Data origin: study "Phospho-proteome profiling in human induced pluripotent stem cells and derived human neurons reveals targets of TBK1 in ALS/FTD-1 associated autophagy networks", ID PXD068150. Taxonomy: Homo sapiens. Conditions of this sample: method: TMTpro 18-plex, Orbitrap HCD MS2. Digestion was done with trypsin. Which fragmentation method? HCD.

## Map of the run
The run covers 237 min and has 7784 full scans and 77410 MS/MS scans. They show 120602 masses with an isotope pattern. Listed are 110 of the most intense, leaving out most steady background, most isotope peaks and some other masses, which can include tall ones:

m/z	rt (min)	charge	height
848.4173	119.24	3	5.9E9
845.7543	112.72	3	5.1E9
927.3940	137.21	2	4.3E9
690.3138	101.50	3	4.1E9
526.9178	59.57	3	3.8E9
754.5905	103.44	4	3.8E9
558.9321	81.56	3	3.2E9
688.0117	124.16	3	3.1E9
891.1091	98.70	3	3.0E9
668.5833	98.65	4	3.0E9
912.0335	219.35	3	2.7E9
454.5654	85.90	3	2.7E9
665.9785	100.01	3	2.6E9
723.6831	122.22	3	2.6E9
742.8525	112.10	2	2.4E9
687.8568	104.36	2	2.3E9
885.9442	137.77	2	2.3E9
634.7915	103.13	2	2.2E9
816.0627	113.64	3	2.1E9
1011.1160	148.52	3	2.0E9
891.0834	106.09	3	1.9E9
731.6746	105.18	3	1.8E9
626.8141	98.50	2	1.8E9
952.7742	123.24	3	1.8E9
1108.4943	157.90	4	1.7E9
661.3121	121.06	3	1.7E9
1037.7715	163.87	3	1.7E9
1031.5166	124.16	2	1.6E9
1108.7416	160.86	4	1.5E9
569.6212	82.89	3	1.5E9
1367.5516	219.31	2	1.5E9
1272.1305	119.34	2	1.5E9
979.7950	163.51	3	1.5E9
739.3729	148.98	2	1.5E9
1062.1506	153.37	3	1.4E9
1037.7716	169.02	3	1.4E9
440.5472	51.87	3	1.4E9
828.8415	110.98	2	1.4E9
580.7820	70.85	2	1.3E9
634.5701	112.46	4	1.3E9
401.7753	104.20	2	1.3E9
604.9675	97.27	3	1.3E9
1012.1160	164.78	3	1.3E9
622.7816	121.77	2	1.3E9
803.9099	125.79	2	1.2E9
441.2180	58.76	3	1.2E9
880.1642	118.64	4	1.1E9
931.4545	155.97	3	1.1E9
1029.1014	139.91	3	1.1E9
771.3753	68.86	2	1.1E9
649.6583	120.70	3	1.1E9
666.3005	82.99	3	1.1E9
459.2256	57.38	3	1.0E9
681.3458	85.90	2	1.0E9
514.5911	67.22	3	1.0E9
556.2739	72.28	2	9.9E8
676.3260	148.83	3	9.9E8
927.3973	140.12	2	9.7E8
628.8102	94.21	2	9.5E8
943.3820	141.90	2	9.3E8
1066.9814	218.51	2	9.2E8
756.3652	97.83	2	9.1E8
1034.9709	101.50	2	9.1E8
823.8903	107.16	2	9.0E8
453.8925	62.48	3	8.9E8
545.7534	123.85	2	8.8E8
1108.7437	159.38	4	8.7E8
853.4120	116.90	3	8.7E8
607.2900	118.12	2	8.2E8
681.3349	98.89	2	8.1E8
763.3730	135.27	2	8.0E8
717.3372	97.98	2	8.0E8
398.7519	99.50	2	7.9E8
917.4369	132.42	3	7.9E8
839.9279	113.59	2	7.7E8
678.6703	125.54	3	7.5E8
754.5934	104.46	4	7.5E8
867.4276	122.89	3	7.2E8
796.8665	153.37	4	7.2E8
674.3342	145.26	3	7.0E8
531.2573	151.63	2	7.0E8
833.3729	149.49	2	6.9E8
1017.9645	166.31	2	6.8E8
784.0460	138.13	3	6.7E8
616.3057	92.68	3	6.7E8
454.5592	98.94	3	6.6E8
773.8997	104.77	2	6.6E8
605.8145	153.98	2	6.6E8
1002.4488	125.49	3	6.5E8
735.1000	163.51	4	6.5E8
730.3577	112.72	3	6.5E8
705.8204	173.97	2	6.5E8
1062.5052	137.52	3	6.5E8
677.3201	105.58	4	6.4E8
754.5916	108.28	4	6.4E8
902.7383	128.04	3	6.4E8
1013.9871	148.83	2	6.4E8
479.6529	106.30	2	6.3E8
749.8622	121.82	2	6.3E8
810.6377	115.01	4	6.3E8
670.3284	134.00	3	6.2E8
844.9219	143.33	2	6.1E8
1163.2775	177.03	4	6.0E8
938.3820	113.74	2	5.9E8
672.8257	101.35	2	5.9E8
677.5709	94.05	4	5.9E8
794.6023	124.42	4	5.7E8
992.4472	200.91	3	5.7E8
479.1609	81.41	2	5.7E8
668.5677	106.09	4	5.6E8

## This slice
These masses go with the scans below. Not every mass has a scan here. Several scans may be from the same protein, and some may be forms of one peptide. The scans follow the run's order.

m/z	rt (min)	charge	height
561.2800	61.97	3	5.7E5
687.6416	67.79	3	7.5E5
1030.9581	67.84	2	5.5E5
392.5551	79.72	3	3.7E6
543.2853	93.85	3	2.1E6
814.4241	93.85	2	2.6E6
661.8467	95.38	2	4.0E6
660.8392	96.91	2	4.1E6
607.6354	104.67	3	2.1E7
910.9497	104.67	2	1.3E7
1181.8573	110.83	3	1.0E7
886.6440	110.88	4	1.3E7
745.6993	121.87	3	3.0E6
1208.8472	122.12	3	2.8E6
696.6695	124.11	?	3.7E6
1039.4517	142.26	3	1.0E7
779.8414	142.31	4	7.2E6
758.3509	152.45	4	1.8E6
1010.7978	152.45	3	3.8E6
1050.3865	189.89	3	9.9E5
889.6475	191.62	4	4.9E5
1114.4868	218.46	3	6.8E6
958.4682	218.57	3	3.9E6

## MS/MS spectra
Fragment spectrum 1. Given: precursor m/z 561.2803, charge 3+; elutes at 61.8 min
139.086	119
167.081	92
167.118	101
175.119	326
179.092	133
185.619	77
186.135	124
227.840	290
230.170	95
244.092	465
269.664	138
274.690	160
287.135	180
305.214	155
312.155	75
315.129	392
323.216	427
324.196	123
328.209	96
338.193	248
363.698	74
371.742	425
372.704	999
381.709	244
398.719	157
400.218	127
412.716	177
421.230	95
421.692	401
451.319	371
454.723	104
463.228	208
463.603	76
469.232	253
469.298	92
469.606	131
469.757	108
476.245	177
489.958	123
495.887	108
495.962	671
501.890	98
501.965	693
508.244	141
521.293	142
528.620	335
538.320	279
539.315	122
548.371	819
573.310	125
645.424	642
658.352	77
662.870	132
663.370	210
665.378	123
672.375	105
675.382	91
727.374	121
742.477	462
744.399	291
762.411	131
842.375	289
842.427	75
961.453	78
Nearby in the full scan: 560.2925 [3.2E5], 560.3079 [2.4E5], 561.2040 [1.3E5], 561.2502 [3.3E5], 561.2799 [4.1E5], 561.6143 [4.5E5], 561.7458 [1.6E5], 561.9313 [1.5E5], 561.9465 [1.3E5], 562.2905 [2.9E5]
Interpretation: unidentified

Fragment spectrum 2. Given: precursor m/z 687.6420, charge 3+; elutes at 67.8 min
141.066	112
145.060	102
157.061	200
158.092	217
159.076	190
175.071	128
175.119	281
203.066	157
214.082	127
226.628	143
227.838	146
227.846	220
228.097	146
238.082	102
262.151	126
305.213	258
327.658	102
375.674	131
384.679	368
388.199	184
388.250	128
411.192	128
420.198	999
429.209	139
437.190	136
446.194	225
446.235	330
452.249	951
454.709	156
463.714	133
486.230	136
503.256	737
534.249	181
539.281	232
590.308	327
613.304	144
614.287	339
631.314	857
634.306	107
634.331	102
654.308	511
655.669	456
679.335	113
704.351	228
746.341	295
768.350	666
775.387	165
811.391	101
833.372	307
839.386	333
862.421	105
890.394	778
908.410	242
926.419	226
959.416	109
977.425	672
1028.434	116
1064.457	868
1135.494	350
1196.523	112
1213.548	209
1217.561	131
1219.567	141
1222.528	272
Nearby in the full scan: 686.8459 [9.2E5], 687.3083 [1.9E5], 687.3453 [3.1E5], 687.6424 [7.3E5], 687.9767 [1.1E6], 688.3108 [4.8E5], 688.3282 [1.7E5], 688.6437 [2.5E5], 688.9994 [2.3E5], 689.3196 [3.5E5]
Interpretation: [TMTpro]-M[Oxidation]SDNASASSGSDQGPSSR [99%]
From: Gamma-tubulin complex component 5 (TUBGCP5, Q96RT8)
Explained peaks: 452.249 (b1) | 1064.457 (y11) | 631.314 (y6) | 890.394 (y9) | 503.256 (y5) | 977.425 (y10) | 768.350 (b4) | 654.308 (b3) | 1135.494 (y12) | 614.287 (y6-17) | 839.386 (b5) | 446.235 (y4) | 590.308 (b3-64) | 833.372 (y8) | 746.341 (y7) | 175.119 (y1) | 1222.528 (y13) | 305.213 (cleaved tag) | 908.410 (b6-18) | 539.281 (b2) | 704.351 (b4-64) | 926.419 (b6) | 158.092 (y1-17) | 157.061 (int(SS-18)) | 159.076 (int(AS)) | 775.387 (b5-64) | 203.066 (int(SD)) | 613.304 (y6-18) | 429.209 (y4-17) | 437.190 (y9-17^2) | 486.230 (y5-17) | 175.071 (int(SS)) | 262.151 (y2) | 141.066 (int(AS-18)) | 959.416 (y10-18) | 862.421 (b6-64) | 145.060 (int(SG)) | 811.391 (a5)

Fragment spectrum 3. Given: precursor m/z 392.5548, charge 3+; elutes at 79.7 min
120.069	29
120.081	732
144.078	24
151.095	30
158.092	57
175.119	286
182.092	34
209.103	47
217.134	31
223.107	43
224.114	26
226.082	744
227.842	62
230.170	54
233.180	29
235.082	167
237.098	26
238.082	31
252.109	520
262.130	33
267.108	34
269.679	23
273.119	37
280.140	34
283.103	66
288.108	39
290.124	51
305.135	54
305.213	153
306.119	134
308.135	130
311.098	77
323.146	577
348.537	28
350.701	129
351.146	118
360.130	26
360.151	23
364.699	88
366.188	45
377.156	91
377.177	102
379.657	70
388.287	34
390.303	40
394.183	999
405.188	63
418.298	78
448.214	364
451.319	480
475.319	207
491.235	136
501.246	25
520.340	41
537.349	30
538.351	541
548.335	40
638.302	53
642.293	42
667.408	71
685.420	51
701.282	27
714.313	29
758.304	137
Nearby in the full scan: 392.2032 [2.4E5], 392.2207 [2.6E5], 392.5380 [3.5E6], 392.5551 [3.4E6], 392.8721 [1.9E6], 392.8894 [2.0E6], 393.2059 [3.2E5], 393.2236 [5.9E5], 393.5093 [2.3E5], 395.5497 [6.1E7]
Interpretation: no peptide assigned

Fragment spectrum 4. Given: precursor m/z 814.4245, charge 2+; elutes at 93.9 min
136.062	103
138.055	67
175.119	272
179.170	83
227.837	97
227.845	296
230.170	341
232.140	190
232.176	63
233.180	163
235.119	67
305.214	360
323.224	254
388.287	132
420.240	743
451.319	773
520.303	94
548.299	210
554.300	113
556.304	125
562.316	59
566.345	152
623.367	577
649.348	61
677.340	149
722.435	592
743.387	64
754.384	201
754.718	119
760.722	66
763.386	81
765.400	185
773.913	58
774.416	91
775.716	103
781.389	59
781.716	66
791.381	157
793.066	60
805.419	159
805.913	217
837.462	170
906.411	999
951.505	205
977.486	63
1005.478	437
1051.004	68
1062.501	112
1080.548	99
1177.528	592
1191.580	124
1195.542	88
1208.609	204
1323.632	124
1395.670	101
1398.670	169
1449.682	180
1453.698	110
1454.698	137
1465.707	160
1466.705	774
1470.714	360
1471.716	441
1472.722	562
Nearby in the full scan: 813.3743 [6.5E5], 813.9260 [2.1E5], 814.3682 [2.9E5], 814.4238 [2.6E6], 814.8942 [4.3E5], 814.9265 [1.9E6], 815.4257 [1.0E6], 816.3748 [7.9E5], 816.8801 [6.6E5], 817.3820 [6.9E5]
Interpretation: [TMTpro]-DQENDVGDK[TMTpro] [99%]
From: G patch domain-containing protein 1 (GPATCH1, Q9BRR8)
Explained peaks: 906.411 (b5) | 451.319 (y1) | 420.240 (b1) | 722.435 (y4) | 1177.528 (b8) | 623.367 (y3) | 1005.478 (b6) | 305.214 (cleaved tag) | 805.913 (p-17^2) | 548.299 (b2) | 951.505 (y6) | 1208.609 (y8) | 837.462 (y5) | 805.419 (p-18^2) | 791.381 (b4) | 566.345 (y2) | 677.340 (b3) | 1191.580 (y8-17) | 1062.501 (b7) | 1080.548 (y7) | 520.303 (a2) | 763.386 (a4) | 977.486 (a6) | 649.348 (a3)

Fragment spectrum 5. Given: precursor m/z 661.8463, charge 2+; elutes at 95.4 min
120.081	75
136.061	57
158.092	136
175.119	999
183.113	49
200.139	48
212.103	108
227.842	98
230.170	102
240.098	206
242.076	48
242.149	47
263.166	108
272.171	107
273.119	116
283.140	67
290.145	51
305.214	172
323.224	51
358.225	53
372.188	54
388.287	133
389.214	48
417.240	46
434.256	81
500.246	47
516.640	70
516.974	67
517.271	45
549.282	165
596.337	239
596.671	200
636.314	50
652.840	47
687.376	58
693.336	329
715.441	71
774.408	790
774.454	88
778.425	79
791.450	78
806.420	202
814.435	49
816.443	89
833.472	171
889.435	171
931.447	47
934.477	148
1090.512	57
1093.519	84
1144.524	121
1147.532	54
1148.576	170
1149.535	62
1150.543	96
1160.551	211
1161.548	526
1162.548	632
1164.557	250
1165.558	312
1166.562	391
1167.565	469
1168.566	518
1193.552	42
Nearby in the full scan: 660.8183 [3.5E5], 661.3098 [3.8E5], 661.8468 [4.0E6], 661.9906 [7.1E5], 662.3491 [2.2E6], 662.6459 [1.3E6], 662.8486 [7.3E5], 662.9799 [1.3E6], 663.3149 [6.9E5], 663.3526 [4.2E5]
Interpretation: [TMTpro]-EDSGIQVDR [99%]
From: Gamma-tubulin complex component 5 (TUBGCP5, Q96RT8)
Explained peaks: 175.119 (y1) | 774.408 (y7) | 693.336 (b4) | 806.420 (b5) | 305.214 (cleaved tag) | 889.435 (y8) | 1148.576 (b8) | 549.282 (b2) | 934.477 (b6) | 158.092 (y1-17) | 273.119 (y2-17) | 434.256 (b1) | 778.425 (a5) | 687.376 (y6) | 372.188 (y3-17) | 290.145 (y2) | 636.314 (b3) | 389.214 (y3) | 652.840 (p-18^2) | 500.246 (y4-17) | 517.271 (y4)

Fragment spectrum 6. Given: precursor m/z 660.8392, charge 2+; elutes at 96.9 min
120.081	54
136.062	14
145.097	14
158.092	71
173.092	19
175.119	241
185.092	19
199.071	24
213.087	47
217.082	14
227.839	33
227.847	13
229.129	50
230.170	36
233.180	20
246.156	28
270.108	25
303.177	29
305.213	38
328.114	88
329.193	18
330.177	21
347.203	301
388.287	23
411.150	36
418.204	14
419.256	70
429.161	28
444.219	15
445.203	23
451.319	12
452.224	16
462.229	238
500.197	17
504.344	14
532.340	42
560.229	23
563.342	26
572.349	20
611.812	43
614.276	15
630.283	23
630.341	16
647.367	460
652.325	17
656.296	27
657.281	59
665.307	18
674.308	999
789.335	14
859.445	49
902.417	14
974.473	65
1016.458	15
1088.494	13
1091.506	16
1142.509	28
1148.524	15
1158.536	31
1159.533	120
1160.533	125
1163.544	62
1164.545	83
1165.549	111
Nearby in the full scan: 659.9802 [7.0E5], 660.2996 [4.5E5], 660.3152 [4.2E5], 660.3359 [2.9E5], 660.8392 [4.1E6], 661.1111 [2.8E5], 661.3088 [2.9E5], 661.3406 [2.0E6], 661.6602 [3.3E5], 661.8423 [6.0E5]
Interpretation: [TMTpro]-NLDPDDTAR [99%]
From: SH3 and multiple ankyrin repeat domains protein 2 (SHANK2, Q9UPX8)
Explained peaks: 674.308 (y6) | 647.367 (b3) | 347.203 (y3) | 175.119 (y1) | 462.229 (y4) | 328.114 (int(DPD)) | 158.092 (y1-17) | 419.256 (b1) | 974.473 (b6) | 657.281 (y6-17) | 229.129 (y2-17) | 859.445 (b5) | 213.087 (int(DP)) | 532.340 (b2) | 305.213 (cleaved tag) | 429.161 (int(PDDT)) | 246.156 (y2) | 656.296 (y6-18) | 199.071 (int(DT-18)) | 560.229 (y5-17) | 445.203 (y4-17) | 330.177 (y3-17) | 185.092 (int(DP-28)) | 173.092 (int(TA)) | 329.193 (y3-18) | 652.325 (p-17^2) | 500.197 (int(PDDTA)) | 630.341 (b3-17) | 444.219 (y4-18) | 504.344 (a2) | 145.097 (int(TA-28)) | 789.335 (y7) | 902.417 (y8) | 217.082 (int(DT))

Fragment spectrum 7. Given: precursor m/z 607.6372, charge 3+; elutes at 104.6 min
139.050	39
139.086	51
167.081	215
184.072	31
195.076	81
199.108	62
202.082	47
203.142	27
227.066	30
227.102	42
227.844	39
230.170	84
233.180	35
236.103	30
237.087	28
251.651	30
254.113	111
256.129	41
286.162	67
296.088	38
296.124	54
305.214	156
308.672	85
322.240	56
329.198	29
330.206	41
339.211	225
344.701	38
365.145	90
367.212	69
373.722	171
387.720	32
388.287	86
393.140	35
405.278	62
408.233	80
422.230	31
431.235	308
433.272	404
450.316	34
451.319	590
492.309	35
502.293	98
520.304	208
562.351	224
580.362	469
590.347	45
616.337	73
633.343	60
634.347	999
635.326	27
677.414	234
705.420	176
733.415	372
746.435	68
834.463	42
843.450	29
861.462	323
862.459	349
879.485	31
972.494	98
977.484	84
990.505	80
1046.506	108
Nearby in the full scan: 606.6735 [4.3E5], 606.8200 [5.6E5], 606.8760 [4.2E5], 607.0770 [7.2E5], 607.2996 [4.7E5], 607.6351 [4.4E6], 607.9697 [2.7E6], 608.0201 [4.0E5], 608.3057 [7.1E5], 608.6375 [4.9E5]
Interpretation: [TMTpro]-QSNVEDS[Phospho]PEK[TMTpro] [99%]
From: SH3 and multiple ankyrin repeat domains protein 2 (SHANK2, Q9UPX8)
Explained peaks: 634.347 (b3) | 451.319 (y1) | 580.362 (y2) | 433.272 (b1) | 733.415 (b4) | 862.459 (b5) | 861.462 (y5-98) | 431.235 (y5-98^2) | 677.414 (y3) | 339.211 (y3^2) | 562.351 (y2-18) | 520.304 (b2) | 705.420 (a4) | 373.722 (y4-98^2) | 305.214 (cleaved tag) | 1046.506 (b7-98) | 502.293 (b2-18) | 977.484 (b6) | 990.505 (y6-98) | 616.337 (b3-18) | 746.435 (y4-98) | 199.108 (int(PE-28)) | 405.278 (a1) | 202.082 (int(SN)) | 834.463 (a5) | 227.102 (int(PE)) | 330.206 (y3-18^2) | 492.309 (a2) | 184.072 (int(SN-18))

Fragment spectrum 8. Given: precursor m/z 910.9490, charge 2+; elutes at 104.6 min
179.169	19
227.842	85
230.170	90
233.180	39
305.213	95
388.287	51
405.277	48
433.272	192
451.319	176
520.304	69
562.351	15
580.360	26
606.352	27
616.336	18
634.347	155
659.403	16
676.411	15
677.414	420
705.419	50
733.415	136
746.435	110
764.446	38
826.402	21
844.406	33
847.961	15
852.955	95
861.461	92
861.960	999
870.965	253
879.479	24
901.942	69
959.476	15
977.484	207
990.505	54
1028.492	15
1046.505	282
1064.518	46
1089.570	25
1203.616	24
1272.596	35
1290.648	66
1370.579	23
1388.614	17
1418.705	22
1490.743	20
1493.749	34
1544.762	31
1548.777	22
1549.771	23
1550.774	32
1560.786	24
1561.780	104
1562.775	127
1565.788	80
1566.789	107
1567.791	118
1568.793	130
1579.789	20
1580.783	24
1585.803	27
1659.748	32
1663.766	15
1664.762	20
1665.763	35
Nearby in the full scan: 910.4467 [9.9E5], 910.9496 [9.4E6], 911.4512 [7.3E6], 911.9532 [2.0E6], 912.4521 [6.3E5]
Same neutral mass as scan 7, in a different charge state and at about the same time. Shared peaks include scan 7's b1, b2, b3, b4, b6, y1, y2 and y3.
Interpretation: [TMTpro]-QSNVEDS[Phospho]PEK[TMTpro] [99%]
From: SH3 and multiple ankyrin repeat domains protein 2 (SHANK2, Q9UPX8)
Explained peaks: 861.960 (p-98^2) | 677.414 (y3) | 1046.505 (b7-98) | 977.484 (b6) | 433.272 (b1) | 451.319 (y1) | 634.347 (b3) | 733.415 (b4) | 746.435 (y4-98) | 305.213 (cleaved tag) | 861.461 (y5-98) | 901.942 (p-18^2) | 520.304 (b2) | 1290.648 (y9-98) | 990.505 (y6-98) | 705.419 (a4) | 405.277 (a1) | 1272.596 (b9-98) | 844.406 (y4) | 606.352 (a3) | 580.360 (y2) | 1089.570 (y7-98) | 1203.616 (y8-98) | 1370.579 (b9) | 826.402 (y4-18) | 616.336 (b3-18) | 1388.614 (y9) | 659.403 (y3-18) | 562.351 (y2-18) | 959.476 (b6-18)

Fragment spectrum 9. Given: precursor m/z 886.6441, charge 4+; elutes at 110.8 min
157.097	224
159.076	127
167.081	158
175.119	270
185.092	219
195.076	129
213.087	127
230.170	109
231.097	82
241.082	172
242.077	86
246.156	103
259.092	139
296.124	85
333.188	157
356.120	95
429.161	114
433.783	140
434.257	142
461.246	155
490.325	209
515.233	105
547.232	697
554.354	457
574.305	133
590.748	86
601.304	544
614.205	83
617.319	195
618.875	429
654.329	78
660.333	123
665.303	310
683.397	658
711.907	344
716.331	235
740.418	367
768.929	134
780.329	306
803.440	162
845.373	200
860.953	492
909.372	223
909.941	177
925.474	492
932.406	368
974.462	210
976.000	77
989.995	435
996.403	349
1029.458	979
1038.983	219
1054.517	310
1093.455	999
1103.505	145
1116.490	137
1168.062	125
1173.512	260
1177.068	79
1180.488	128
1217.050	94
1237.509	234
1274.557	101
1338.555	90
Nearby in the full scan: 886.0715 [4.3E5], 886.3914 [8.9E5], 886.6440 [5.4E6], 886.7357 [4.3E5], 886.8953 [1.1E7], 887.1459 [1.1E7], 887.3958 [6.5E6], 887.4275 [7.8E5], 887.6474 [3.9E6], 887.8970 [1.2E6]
Interpretation: [TMTpro]-EK[TMTpro]LQEEGGGS[Phospho]DEEETGSPSEDGM[Oxidation]QSAR [99%]
From: Periodic tryptophan protein 1 homolog (PWP1, Q13610)
Explained peaks: 1093.455 (y10) | 1029.458 (y10-64) | 547.232 (y10^2) | 683.397 (b6^2) | 601.304 (y6-64) | 925.474 (b12-98^2) | 860.953 (b11-98^2) | 554.354 (b4^2) | 989.995 (b13-98^2) | 618.875 (b5^2) | 932.406 (y9-64) | 740.418 (b8^2) | 996.403 (y9) | 711.907 (b7^2) | 665.303 (y6) | 1054.517 (b14-98^2) | 780.329 (y7) | 175.119 (y1) | 1173.512 (y12-64) | 716.331 (y7-64) | 1237.509 (y12) | 157.097 (int(SP-28)) | 909.372 (y8) | 1038.983 (b13^2) | 185.092 (int(SP)) | 974.462 (b12^2) | 490.325 (b3^2) | 845.373 (y8-64) | 909.941 (b11^2) | 241.082 (int(EE-18)) | 803.440 (b10-98^2) | 167.081 (int(SP-18)) | 333.188 (y3) | 461.246 (y4) | 1103.505 (b14^2) | 434.257 (b1) | 433.783 (b2^2) | 259.092 (int(EE)) | 1116.490 (y11-64) | 768.929 (b9^2) | 1180.488 (y11) | 213.087 (int(ET-18)) | 159.076 (int(TG)) | 429.161 (int(PSED)) | 515.233 (y10-64^2) | 246.156 (y2) | 1274.557 (y13-64) | 1217.050 (b17-18^2) | 1338.555 (y13) | 590.748 (y11^2) | 231.097 (int(ET)) | 1177.068 (b17-98^2)

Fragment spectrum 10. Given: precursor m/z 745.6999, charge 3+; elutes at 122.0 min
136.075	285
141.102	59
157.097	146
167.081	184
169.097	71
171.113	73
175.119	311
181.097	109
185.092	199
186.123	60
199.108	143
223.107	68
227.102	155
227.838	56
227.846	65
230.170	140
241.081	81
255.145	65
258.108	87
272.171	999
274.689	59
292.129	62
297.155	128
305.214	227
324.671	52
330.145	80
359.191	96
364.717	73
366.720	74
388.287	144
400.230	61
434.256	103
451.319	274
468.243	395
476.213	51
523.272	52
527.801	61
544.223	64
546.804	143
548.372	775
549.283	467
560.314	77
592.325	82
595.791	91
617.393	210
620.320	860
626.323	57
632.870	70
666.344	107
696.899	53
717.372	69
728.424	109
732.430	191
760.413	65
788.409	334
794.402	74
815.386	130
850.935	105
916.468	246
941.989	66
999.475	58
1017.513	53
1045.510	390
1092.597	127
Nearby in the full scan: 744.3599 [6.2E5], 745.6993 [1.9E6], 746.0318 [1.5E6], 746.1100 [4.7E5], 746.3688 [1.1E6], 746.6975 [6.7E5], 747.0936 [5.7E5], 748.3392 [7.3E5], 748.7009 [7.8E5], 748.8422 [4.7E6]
Interpretation: [TMTpro]-EDAPAQEPSYQS[Phospho]PK[TMTpro] [98%]
From: Zinc finger protein GLI1 (GLI1, P08151)
Explained peaks: 620.320 (b3) | 548.372 (y2) | 549.283 (b2) | 1045.510 (b7) | 788.409 (b5) | 136.075 (immonium Y) | 451.319 (y1) | 916.468 (b6) | 305.214 (cleaved tag) | 617.393 (y3-98) | 185.092 (int(PS)) | 167.081 (int(PS-18)) | 227.102 (int(EP)) | 157.097 (int(PS-28)) | 199.108 (int(EP-28)) | 546.804 (y7-98^2) | 297.155 (int(PAQ)) | 1092.597 (y7-98) | 434.256 (b1) | 595.791 (y7^2) | 258.108 (int(QE)) | 592.325 (a3) | 169.097 (int(AP)) | 717.372 (b4) | 760.413 (a5) | 292.129 (int(YQ)) | 274.689 (y2^2) | 141.102 (int(AP-28)) | 1017.513 (a7) | 476.213 (int(PSYQ))

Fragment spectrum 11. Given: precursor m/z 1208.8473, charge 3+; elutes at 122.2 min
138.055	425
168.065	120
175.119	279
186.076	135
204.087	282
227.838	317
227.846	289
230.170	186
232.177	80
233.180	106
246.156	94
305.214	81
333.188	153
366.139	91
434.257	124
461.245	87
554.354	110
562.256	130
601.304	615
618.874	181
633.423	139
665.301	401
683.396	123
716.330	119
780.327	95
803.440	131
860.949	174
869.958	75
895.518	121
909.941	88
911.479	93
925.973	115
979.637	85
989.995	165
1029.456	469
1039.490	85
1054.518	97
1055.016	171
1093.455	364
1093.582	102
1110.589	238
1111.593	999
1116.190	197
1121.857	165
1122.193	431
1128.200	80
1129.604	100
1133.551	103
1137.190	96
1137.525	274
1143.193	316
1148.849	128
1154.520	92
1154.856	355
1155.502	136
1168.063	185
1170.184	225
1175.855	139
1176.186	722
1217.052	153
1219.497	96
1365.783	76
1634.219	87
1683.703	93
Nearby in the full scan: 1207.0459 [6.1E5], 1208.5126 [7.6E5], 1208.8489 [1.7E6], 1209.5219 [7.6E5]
Interpretation: [TMTpro]-EK[TMTpro]LQEEGGGS[Phospho]DEEETGS[Phospho]PSEDGM[Oxidation]QSAR with an M+1 precursor [98%]
From: Periodic tryptophan protein 1 homolog (PWP1, Q13610)
Explained peaks: 1176.186 (p-98^3+i) | 601.304 (y6-64) | 1029.456 (y10-64) | 665.301 (y6) | 1093.455 (y10) | 175.119 (y1) | 618.874 (b5^2) | 860.949 (b11-98^2) | 1055.016 (b14-98^2+i) | 989.995 (b13-98^2) | 1217.052 (b17-98^2) | 333.188 (y3) | 1175.855 (p-98^3) | 803.440 (b10-98^2) | 434.257 (b1) | 683.396 (b6^2) | 716.330 (y7-64) | 554.354 (b4^2) | 1133.551 (b16-98^2) | 1054.518 (b14-98^2) | 1219.497 (y12-98) | 780.327 (y7) | 246.156 (y2) | 909.941 (b11^2) | 461.245 (y4) | 979.637 (b3) | 305.214 (cleaved tag) | 1365.783 (b6)

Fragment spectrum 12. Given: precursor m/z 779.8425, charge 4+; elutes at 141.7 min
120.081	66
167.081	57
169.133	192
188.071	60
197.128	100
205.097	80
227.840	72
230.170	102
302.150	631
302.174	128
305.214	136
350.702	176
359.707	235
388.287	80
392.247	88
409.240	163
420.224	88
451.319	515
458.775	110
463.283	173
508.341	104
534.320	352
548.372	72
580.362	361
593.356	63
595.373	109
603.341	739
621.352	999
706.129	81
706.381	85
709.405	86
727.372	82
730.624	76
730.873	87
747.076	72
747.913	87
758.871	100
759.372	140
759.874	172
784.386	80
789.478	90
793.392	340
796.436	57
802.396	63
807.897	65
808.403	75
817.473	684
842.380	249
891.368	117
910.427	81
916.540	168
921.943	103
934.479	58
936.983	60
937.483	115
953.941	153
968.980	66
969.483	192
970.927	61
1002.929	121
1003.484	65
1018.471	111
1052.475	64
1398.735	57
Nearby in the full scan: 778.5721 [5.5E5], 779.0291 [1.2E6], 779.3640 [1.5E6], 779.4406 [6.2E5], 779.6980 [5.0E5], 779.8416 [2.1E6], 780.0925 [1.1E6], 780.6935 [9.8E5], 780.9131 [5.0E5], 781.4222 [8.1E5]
Interpretation: [TMTpro]-SAASPVVSSM[Oxidation]PERAS[Phospho]ES[Phospho]S[Phospho]SEEK[TMTpro] [50%]; [TMTpro]-SAASPVVSS[Phospho]M[Oxidation]PERASES[Phospho]S[Phospho]SEEK[TMTpro] [10%]; [TMTpro]-SAASPVVSS[Phospho]M[Oxidation]PERAS[Phospho]ES[Phospho]SSEEK[TMTpro] [5%]; [TMTpro]-SAASPVVSS[Phospho]M[Oxidation]PERAS[Phospho]ESS[Phospho]SEEK[TMTpro] [5%]
From: Protein SON (SON, P18583), if the peptide is right
Explained peaks, assuming the first: 621.352 (b4) | 603.341 (b4-18) | 817.473 (b6) | 451.319 (y1) | 580.362 (y2) | 534.320 (b3) | 169.133 (int(PV-28)) | 463.283 (b2) | 916.540 (b7) | 305.214 (cleaved tag) | 891.368 (y12-98^2) | 197.128 (int(PV)) | 789.478 (a6) | 392.247 (b1) | 709.405 (y3) | 593.356 (a4) | 796.436 (y4)

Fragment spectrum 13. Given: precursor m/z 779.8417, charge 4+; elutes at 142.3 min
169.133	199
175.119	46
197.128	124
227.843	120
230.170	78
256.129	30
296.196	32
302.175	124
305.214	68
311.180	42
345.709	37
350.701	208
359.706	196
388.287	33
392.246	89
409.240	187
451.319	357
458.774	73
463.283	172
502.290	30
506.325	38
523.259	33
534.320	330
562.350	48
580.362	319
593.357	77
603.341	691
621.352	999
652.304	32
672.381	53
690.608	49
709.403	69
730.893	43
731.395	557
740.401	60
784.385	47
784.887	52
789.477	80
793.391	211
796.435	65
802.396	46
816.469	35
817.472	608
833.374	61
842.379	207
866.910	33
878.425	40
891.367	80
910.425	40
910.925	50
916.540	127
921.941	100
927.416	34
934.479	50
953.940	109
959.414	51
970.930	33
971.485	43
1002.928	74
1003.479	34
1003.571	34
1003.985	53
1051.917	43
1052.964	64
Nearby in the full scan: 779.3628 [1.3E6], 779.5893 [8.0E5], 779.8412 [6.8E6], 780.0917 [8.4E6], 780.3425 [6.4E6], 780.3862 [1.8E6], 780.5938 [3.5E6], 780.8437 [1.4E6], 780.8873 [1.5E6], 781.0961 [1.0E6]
Interpretation: [TMTpro]-SAASPVVSSM[Oxidation]PERAS[Phospho]ES[Phospho]S[Phospho]SEEK[TMTpro] [55%]; [TMTpro]-SAASPVVSS[Phospho]M[Oxidation]PERASES[Phospho]S[Phospho]SEEK[TMTpro] [10%]; [TMTpro]-SAASPVVSS[Phospho]M[Oxidation]PERAS[Phospho]ES[Phospho]SSEEK[TMTpro] [5%]; [TMTpro]-SAASPVVSS[Phospho]M[Oxidation]PERAS[Phospho]ESS[Phospho]SEEK[TMTpro] [5%]
From: Protein SON (SON, P18583), if the peptide is right
Explained peaks, assuming the first: 621.352 (b4) | 603.341 (b4-18) | 817.472 (b6) | 451.319 (y1) | 534.320 (b3) | 580.362 (y2) | 169.133 (int(PV-28)) | 463.283 (b2) | 916.540 (b7) | 197.128 (int(PV)) | 392.246 (b1) | 789.477 (a6) | 891.367 (y12-98^2) | 593.357 (a4) | 709.403 (y3) | 305.214 (cleaved tag) | 796.435 (y4) | 562.350 (y2-18) | 1051.917 (y15-98^2) | 506.325 (a3) | 1003.571 (b8) | 296.196 (int(PVV)) | 256.129 (int(ASP))

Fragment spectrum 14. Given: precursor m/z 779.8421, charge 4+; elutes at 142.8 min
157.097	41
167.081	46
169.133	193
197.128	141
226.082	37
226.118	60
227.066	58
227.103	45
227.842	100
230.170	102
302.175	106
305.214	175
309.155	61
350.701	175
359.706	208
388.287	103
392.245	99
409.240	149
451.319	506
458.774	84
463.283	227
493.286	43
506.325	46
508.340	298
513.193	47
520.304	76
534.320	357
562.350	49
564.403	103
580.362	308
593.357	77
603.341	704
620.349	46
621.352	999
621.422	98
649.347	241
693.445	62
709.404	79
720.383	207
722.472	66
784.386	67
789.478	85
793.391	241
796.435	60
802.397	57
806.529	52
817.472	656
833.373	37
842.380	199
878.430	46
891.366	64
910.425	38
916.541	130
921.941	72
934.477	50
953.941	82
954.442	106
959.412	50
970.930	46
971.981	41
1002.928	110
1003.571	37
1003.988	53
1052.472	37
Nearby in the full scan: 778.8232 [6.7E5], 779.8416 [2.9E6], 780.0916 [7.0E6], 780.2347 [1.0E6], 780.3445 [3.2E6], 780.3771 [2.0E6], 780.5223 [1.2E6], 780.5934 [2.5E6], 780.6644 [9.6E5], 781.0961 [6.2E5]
Interpretation: [TMTpro]-SAASPVVSSM[Oxidation]PERAS[Phospho]ES[Phospho]S[Phospho]SEEK[TMTpro] [50%]; [TMTpro]-SAASPVVSS[Phospho]M[Oxidation]PERASES[Phospho]S[Phospho]SEEK[TMTpro] [10%]; [TMTpro]-SAASPVVSS[Phospho]M[Oxidation]PERAS[Phospho]ES[Phospho]SSEEK[TMTpro] [10%]; [TMTpro]-SAASPVVSS[Phospho]M[Oxidation]PERAS[Phospho]ESS[Phospho]SEEK[TMTpro] [5%]
From: Protein SON (SON, P18583), if the peptide is right
Explained peaks, assuming the first: 621.352 (b4) | 603.341 (b4-18) | 817.472 (b6) | 451.319 (y1) | 534.320 (b3) | 580.362 (y2) | 463.283 (b2) | 169.133 (int(PV-28)) | 305.214 (cleaved tag) | 197.128 (int(PV)) | 916.541 (b7) | 392.245 (b1) | 789.478 (a6) | 709.404 (y3) | 593.357 (a4) | 891.366 (y12-98^2) | 796.435 (y4) | 562.350 (y2-18) | 506.325 (a3) | 227.103 (int(PE)) | 1003.571 (b8)

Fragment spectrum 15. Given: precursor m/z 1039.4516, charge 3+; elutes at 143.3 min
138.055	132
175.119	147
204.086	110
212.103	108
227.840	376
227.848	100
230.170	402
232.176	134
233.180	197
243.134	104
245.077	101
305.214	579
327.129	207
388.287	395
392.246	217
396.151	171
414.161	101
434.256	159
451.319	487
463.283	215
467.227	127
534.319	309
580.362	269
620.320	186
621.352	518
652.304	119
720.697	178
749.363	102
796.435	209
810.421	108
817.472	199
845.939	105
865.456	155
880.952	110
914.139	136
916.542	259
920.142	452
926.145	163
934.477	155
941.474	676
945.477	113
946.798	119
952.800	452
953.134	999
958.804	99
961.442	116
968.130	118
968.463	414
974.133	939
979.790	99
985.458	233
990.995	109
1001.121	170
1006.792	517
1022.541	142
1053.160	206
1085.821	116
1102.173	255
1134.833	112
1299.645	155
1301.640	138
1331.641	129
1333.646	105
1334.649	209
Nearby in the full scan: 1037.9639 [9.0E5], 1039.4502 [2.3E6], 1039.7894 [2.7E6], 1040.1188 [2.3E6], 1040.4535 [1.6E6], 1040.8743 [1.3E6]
Interpretation: [TMTpro]-SAASPVVSSM[Oxidation]PERAS[Phospho]ES[Phospho]S[Phospho]SEEK[TMTpro] [75%]; [TMTpro]-SAASPVVS[Phospho]SM[Oxidation]PERASES[Phospho]S[Phospho]SEEK[TMTpro] [5%]; [TMTpro]-SAASPVVSS[Phospho]M[Oxidation]PERASES[Phospho]S[Phospho]SEEK[TMTpro] [5%]
From: Protein SON (SON, P18583)
Explained peaks, assuming the first: 305.214 (cleaved tag) | 621.352 (b4) | 1006.792 (p-98^3) | 451.319 (y1) | 534.319 (b3) | 580.362 (y2) | 916.542 (b7) | 392.246 (b1) | 463.283 (b2) | 796.435 (y4) | 817.472 (b6) | 865.456 (y5-98) | 810.421 (b13^2) | 845.939 (b14^2)

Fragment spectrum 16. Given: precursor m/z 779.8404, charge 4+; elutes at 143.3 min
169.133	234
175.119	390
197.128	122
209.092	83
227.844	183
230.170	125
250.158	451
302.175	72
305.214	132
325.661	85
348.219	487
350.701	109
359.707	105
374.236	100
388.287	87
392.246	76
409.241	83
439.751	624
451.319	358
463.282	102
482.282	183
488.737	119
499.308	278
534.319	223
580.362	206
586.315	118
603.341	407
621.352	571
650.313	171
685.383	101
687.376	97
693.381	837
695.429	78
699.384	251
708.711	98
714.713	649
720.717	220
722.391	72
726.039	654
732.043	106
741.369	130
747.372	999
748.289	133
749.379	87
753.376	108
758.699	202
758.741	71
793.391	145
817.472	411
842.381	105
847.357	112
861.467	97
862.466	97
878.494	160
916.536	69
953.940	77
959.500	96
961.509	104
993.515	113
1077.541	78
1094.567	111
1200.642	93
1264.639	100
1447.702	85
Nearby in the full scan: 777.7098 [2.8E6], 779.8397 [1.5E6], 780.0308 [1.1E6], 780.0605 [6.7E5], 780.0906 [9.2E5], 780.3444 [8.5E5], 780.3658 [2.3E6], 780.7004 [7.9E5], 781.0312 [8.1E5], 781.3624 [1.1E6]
Interpretation: [TMTpro]-SAASPVVS[Phospho]S[Phospho]M[Oxidation]PERAS[Phospho]ESSSEEK[TMTpro] [10%]; [TMTpro]-SAASPVVS[Phospho]S[Phospho]M[Oxidation]PERASES[Phospho]SSEEK[TMTpro] [5%]; [TMTpro]-SAASPVVSS[Phospho]M[Oxidation]PERASES[Phospho]S[Phospho]SEEK[TMTpro] [5%]; [TMTpro]-SAASPVVS[Phospho]S[Phospho]M[Oxidation]PERASESS[Phospho]SEEK[TMTpro] [5%]
From: Protein SON (SON, P18583), if the peptide is right
Explained peaks, assuming the first: 621.352 (b4) | 817.472 (b6) | 603.341 (b4-18) | 451.319 (y1) | 534.319 (b3) | 580.362 (y2) | 305.214 (cleaved tag) | 463.282 (b2) | 392.246 (b1) | 916.536 (b7)

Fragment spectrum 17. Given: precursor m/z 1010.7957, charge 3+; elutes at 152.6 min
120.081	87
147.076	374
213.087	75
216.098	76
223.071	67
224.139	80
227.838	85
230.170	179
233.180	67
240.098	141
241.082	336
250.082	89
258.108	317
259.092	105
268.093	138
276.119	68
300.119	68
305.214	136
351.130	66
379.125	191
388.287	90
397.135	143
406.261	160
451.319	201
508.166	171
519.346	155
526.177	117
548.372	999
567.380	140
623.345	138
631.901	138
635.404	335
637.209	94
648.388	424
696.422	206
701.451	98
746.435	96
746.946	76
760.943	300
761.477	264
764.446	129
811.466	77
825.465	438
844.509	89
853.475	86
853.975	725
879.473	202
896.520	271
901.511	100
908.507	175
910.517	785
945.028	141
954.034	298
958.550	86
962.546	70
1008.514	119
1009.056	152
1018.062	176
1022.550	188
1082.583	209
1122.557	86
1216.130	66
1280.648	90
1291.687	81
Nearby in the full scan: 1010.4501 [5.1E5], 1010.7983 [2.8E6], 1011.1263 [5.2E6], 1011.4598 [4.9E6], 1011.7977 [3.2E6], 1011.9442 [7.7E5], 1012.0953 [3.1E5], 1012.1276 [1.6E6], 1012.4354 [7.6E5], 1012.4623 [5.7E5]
Interpretation: [TMTpro]-TIELM[Oxidation]NTS[Phospho]VM[Oxidation]EDQNEDESPK[TMTpro] [60%]; [TMTpro]-TIELM[Oxidation]NT[Phospho]SVM[Oxidation]EDQNEDESPK[TMTpro] [35%]
From: Isoform B of F-box/WD repeat-containing protein 11 (FBXW11, Q9UKB1-3)
Explained peaks, assuming the first: 548.372 (y2) | 648.388 (b3) | 635.404 (y3) | 761.477 (b4) | 879.473 (y5) | 451.319 (y1) | 1022.550 (b6) | 908.507 (b5) | 406.261 (b1) | 519.346 (b2) | 305.214 (cleaved tag) | 764.446 (y4) | 1008.514 (y6) | 746.435 (y4-18) | 844.509 (b5-64) | 1122.557 (y7) | 958.550 (b6-64) | 1291.687 (b9-98)

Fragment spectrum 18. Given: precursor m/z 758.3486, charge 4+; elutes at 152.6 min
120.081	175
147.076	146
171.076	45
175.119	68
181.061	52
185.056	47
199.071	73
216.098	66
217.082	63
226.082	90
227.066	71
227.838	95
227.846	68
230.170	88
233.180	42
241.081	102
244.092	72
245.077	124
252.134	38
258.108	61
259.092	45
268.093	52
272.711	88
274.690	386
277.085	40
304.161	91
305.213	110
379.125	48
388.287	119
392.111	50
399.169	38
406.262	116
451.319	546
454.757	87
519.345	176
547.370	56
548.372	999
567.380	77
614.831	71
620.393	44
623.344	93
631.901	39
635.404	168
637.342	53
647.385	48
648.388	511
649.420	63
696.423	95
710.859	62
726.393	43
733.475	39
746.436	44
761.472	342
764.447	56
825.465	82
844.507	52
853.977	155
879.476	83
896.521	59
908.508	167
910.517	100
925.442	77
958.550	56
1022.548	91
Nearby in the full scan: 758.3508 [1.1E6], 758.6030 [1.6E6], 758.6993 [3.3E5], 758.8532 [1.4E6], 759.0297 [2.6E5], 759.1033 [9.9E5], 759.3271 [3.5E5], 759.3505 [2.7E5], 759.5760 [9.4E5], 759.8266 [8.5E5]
Interpretation: [TMTpro]-TIELM[Oxidation]NTS[Phospho]VM[Oxidation]EDQNEDESPK[TMTpro] [65%]; [TMTpro]-TIELM[Oxidation]NT[Phospho]SVM[Oxidation]EDQNEDESPK[TMTpro] [35%]
From: Isoform B of F-box/WD repeat-containing protein 11 (FBXW11, Q9UKB1-3)
Explained peaks, assuming the first: 548.372 (y2) | 451.319 (y1) | 648.388 (b3) | 274.690 (y2^2) | 761.472 (b4) | 519.345 (b2) | 635.404 (y3) | 908.508 (b5) | 245.077 (int(ED)) | 406.262 (b1) | 305.213 (cleaved tag) | 1022.548 (b6) | 879.476 (y5) | 199.071 (int(ES-18)) | 244.092 (int(DQ)) | 227.066 (int(ED-18)) | 216.098 (int(NT)) | 217.082 (int(ES)) | 764.447 (y4) | 958.550 (b6-64) | 844.507 (b5-64) | 392.111 (int(M[Oxidation]ED)) | 620.393 (a3) | 746.436 (y4-18) | 277.085 (int(M[Oxidation]E)) | 733.475 (a4)

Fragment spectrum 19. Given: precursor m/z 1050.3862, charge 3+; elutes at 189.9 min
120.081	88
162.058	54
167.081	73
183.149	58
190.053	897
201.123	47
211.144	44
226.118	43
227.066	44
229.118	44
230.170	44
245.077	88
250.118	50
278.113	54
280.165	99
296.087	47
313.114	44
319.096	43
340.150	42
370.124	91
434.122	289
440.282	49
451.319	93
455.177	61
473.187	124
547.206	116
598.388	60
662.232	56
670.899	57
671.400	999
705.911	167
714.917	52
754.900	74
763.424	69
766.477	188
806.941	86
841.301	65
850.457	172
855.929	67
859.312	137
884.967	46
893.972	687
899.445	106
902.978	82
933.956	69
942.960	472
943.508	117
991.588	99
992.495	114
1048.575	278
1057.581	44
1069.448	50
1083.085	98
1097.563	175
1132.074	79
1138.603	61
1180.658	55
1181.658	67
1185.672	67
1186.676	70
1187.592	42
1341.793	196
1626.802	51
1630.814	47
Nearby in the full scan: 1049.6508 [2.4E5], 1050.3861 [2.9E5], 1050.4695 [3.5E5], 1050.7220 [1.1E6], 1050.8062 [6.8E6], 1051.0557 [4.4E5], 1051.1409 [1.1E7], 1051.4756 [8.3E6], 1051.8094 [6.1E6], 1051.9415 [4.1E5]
Interpretation: [TMTpro]-YFGFDDLS[Phospho]ES[Phospho]EDDEDDDC[Carbamidomethyl]QVER [35%]; [TMTpro]-Y[Phospho]FGFDDLS[Phospho]ESEDDEDDDC[Carbamidomethyl]QVER [20%]; [TMTpro]-Y[Phospho]FGFDDLSES[Phospho]EDDEDDDC[Carbamidomethyl]QVER [5%]
From: Wings apart-like protein homolog (WAPL, Q7Z5K2), if the peptide is right
Explained peaks, assuming the first: 120.081 (immonium F) | 440.282 (a1)

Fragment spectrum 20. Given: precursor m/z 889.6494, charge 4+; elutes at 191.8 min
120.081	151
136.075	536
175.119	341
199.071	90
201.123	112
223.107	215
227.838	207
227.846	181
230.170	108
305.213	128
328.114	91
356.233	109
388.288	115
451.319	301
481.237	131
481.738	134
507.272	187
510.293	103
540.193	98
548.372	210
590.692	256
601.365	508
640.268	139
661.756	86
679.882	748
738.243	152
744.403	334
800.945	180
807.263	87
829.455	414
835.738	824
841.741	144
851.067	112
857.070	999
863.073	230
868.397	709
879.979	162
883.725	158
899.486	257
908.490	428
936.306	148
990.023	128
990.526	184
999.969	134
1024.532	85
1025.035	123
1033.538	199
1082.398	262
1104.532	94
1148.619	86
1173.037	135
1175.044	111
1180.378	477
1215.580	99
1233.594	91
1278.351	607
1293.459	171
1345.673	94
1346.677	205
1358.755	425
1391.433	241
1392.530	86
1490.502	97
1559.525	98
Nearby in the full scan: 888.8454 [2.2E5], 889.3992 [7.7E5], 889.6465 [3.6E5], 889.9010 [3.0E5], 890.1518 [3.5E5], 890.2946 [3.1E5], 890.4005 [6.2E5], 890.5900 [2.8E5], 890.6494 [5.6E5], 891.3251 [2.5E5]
Interpretation: [Acetyl]-AARDS[Phospho]DS[Phospho]EEDLVSYGTGLEPLEEGERPK[TMTpro] [99%]
From: G patch domain-containing protein 1 (GPATCH1, Q9BRR8)
Explained peaks: 679.882 (y9^2) | 1278.351 (b10) | 136.075 (immonium Y) | 1180.378 (b10-98) | 908.490 (y14^2) | 1358.755 (y9) | 829.455 (y12^2) | 744.403 (y10^2) | 451.319 (y1) | 899.486 (y14-18^2) | 590.692 (b10-98^2) | 1391.433 (b11) | 548.372 (y2) | 1033.538 (y16^2) | 990.526 (y15^2+i) | 800.945 (y11^2) | 1293.459 (b11-98) | 879.979 (y13^2) | 738.243 (b6) | 936.306 (b8-98) | 640.268 (b6-98) | 305.213 (cleaved tag) | 990.023 (y15^2) | 1025.035 (y16-18^2+i) | 510.293 (y6^2) | 1559.525 (b13-18) | 1490.502 (b12) | 807.263 (b7-98) | 1148.619 (y7) | 1392.530 (b12-98) | 1024.532 (y16-18^2)

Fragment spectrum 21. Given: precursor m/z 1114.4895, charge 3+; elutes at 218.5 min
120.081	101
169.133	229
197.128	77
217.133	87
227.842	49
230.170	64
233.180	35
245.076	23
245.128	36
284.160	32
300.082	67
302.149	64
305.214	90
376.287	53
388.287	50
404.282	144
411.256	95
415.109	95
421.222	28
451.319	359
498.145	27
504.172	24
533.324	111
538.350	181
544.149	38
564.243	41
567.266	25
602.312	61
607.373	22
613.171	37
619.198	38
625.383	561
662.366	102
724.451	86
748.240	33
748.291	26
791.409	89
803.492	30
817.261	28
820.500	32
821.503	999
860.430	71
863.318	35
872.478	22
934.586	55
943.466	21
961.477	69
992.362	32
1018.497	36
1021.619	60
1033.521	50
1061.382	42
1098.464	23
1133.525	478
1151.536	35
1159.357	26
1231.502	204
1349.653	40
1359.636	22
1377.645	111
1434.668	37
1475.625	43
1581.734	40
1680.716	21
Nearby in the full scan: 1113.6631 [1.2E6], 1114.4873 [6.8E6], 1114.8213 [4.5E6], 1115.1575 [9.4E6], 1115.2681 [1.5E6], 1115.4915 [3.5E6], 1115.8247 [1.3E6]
Interpretation: [TMTpro]-VEEES[Phospho]TGDPFGFDS[Phospho]DDESLPVSSK[TMTpro] [90%]; [TMTpro]-VEEEST[Phospho]GDPFGFDS[Phospho]DDESLPVSSK[TMTpro] [5%]
From: Wings apart-like protein homolog (WAPL, Q7Z5K2)
Explained peaks, assuming the first: 821.503 (y5) | 625.383 (y3) | 1133.525 (b8-98) | 451.319 (y1) | 169.133 (int(PV-28)) | 1231.502 (b8) | 538.350 (y2) | 404.282 (b1) | 1377.645 (b10-98) | 533.324 (b2) | 662.366 (b3) | 120.081 (immonium F) | 411.256 (y5^2) | 305.214 (cleaved tag) | 791.409 (b4) | 217.133 (int(PF-28)) | 724.451 (y4) | 197.128 (int(PV)) | 860.430 (b5-98) | 961.477 (b6-98) | 302.149 (int(PFG)) | 1021.619 (y7) | 934.586 (y6) | 376.287 (a1) | 1475.625 (b10) | 564.243 (int(PFGFD)) | 1581.734 (b12-98) | 1434.668 (b11-98) | 245.128 (int(PF)) | 1018.497 (b7-98) | 284.160 (int(PVS)) | 803.492 (y5-18) | 245.076 (int(DE)) | 1098.464 (b7-18) | 607.373 (y3-18)

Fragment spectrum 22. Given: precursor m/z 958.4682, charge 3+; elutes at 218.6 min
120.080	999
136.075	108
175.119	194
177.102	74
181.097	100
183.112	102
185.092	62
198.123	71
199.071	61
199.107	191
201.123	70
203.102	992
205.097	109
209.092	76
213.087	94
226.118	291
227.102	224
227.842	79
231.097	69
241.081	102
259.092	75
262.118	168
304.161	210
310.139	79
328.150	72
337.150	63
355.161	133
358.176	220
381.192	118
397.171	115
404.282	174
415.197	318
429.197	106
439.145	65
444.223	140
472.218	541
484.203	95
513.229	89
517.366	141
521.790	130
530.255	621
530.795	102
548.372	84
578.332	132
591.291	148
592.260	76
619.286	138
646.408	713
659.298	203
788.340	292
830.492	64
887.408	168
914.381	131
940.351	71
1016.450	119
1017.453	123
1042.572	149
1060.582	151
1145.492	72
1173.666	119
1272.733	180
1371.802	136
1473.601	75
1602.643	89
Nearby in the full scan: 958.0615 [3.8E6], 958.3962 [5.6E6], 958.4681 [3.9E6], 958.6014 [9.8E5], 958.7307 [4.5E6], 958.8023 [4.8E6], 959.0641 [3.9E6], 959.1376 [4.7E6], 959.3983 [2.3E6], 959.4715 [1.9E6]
Interpretation: [TMTpro]-VLEPSETLVVSSET[Phospho]PTEVYPEPS [60%]; [TMTpro]-VLEPSETLVVSS[Phospho]ETPTEVYPEPS [15%]; [TMTpro]-VLEPSETLVVSSETPT[Phospho]EVYPEPS [10%]; [TMTpro]-VLEPSETLVVS[Phospho]SETPTEVYPEPS [10%]
From: Protein SON (SON, P18583)
Explained peaks, assuming the first: 203.102 (y2) | 646.408 (b3) | 1272.733 (b9) | 404.282 (b1) | 1060.582 (b7) | 1042.572 (b7-18) | 517.366 (b2) | 1371.802 (b10) | 1173.666 (b8) | 136.075 (immonium Y) | 429.197 (y4) | 310.139 (int(PTE-18)) | 592.260 (y5) | 328.150 (int(PTE)) | 830.492 (b5) | 185.092 (y2-18)

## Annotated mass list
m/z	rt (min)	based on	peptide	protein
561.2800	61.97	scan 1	no label	-
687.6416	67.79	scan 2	[TMTpro]-M[Oxidation]SDNASASSGSDQGPSSR	TUBGCP5
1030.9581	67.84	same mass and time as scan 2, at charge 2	[TMTpro]-M[Oxidation]SDNASASSGSDQGPSSR	TUBGCP5
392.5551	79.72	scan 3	no label	-
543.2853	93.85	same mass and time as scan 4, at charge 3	[TMTpro]-DQENDVGDK[TMTpro]	GPATCH1
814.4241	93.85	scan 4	[TMTpro]-DQENDVGDK[TMTpro]	GPATCH1
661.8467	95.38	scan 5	[TMTpro]-EDSGIQVDR	TUBGCP5
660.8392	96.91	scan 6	[TMTpro]-NLDPDDTAR	SHANK2
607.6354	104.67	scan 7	[TMTpro]-QSNVEDS[Phospho]PEK[TMTpro]	SHANK2
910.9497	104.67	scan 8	[TMTpro]-QSNVEDS[Phospho]PEK[TMTpro]	SHANK2
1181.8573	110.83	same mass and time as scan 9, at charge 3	[TMTpro]-EK[TMTpro]LQEEGGGS[Phospho]DEEETGSPSEDGM[Oxidation]QSAR	PWP1
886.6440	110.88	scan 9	[TMTpro]-EK[TMTpro]LQEEGGGS[Phospho]DEEETGSPSEDGM[Oxidation]QSAR	PWP1
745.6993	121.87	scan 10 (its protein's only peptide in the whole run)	[TMTpro]-EDAPAQEPSYQS[Phospho]PK[TMTpro]	GLI1 (rests on one peptide)
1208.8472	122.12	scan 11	[TMTpro]-EK[TMTpro]LQEEGGGS[Phospho]DEEETGS[Phospho]PSEDGM[Oxidation]QSAR with an M+1 precursor	PWP1
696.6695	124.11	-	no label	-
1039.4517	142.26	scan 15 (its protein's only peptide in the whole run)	[TMTpro]-SAASPVVSSM[Oxidation]PERAS[Phospho]ES[Phospho]S[Phospho]SEEK[TMTpro] (site uncertain)	SON (rests on one peptide)
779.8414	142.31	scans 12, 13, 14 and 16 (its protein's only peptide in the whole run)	[TMTpro]-SAASPVVSSM[Oxidation]PERAS[Phospho]ES[Phospho]S[Phospho]SEEK[TMTpro] (uncertain)	SON, if the peptide is right (rests on one peptide)
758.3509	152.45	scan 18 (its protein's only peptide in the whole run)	[TMTpro]-TIELM[Oxidation]NTS[Phospho]VM[Oxidation]EDQNEDESPK[TMTpro] (site uncertain)	FBXW11 (rests on one peptide)
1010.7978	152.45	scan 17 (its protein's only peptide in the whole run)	[TMTpro]-TIELM[Oxidation]NTS[Phospho]VM[Oxidation]EDQNEDESPK[TMTpro] (site uncertain)	FBXW11 (rests on one peptide)
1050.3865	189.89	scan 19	[TMTpro]-YFGFDDLS[Phospho]ES[Phospho]EDDEDDDC[Carbamidomethyl]QVER (only a guess)	WAPL, if the peptide is right
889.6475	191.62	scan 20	[Acetyl]-AARDS[Phospho]DS[Phospho]EEDLVSYGTGLEPLEEGERPK[TMTpro]	GPATCH1
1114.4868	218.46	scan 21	[TMTpro]-VEEES[Phospho]TGDPFGFDS[Phospho]DDESLPVSSK[TMTpro] (site uncertain)	WAPL
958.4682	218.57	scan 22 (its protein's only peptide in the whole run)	[TMTpro]-VLEPSETLVVSSET[Phospho]PTEVYPEPS (site uncertain)	SON (rests on one peptide)

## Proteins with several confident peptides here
- Scans 2 and 5: 2 peptides of Gamma-tubulin complex component 5 (TUBGCP5, Q96RT8). These scans cover residues 180-188 and 527-544 of its 1024 residues.
- Scans 4 and 20: 2 peptides of G patch domain-containing protein 1 (GPATCH1, Q9BRR8). These scans cover residues 2-29 and 586-594 of its 931 residues.
- Scans 6, 7 and 8: 2 peptides of SH3 and multiple ankyrin repeat domains protein 2 (SHANK2, Q9UPX8). These scans cover residues 722-730 and 1016-1025 of its 1849 residues.
- Scans 15 and 22: 2 peptides of Protein SON (SON, P18583). These scans cover residues 299-321 and 1766-1787 of its 2426 residues. Scans 12, 13, 14 and 16 may belong here too.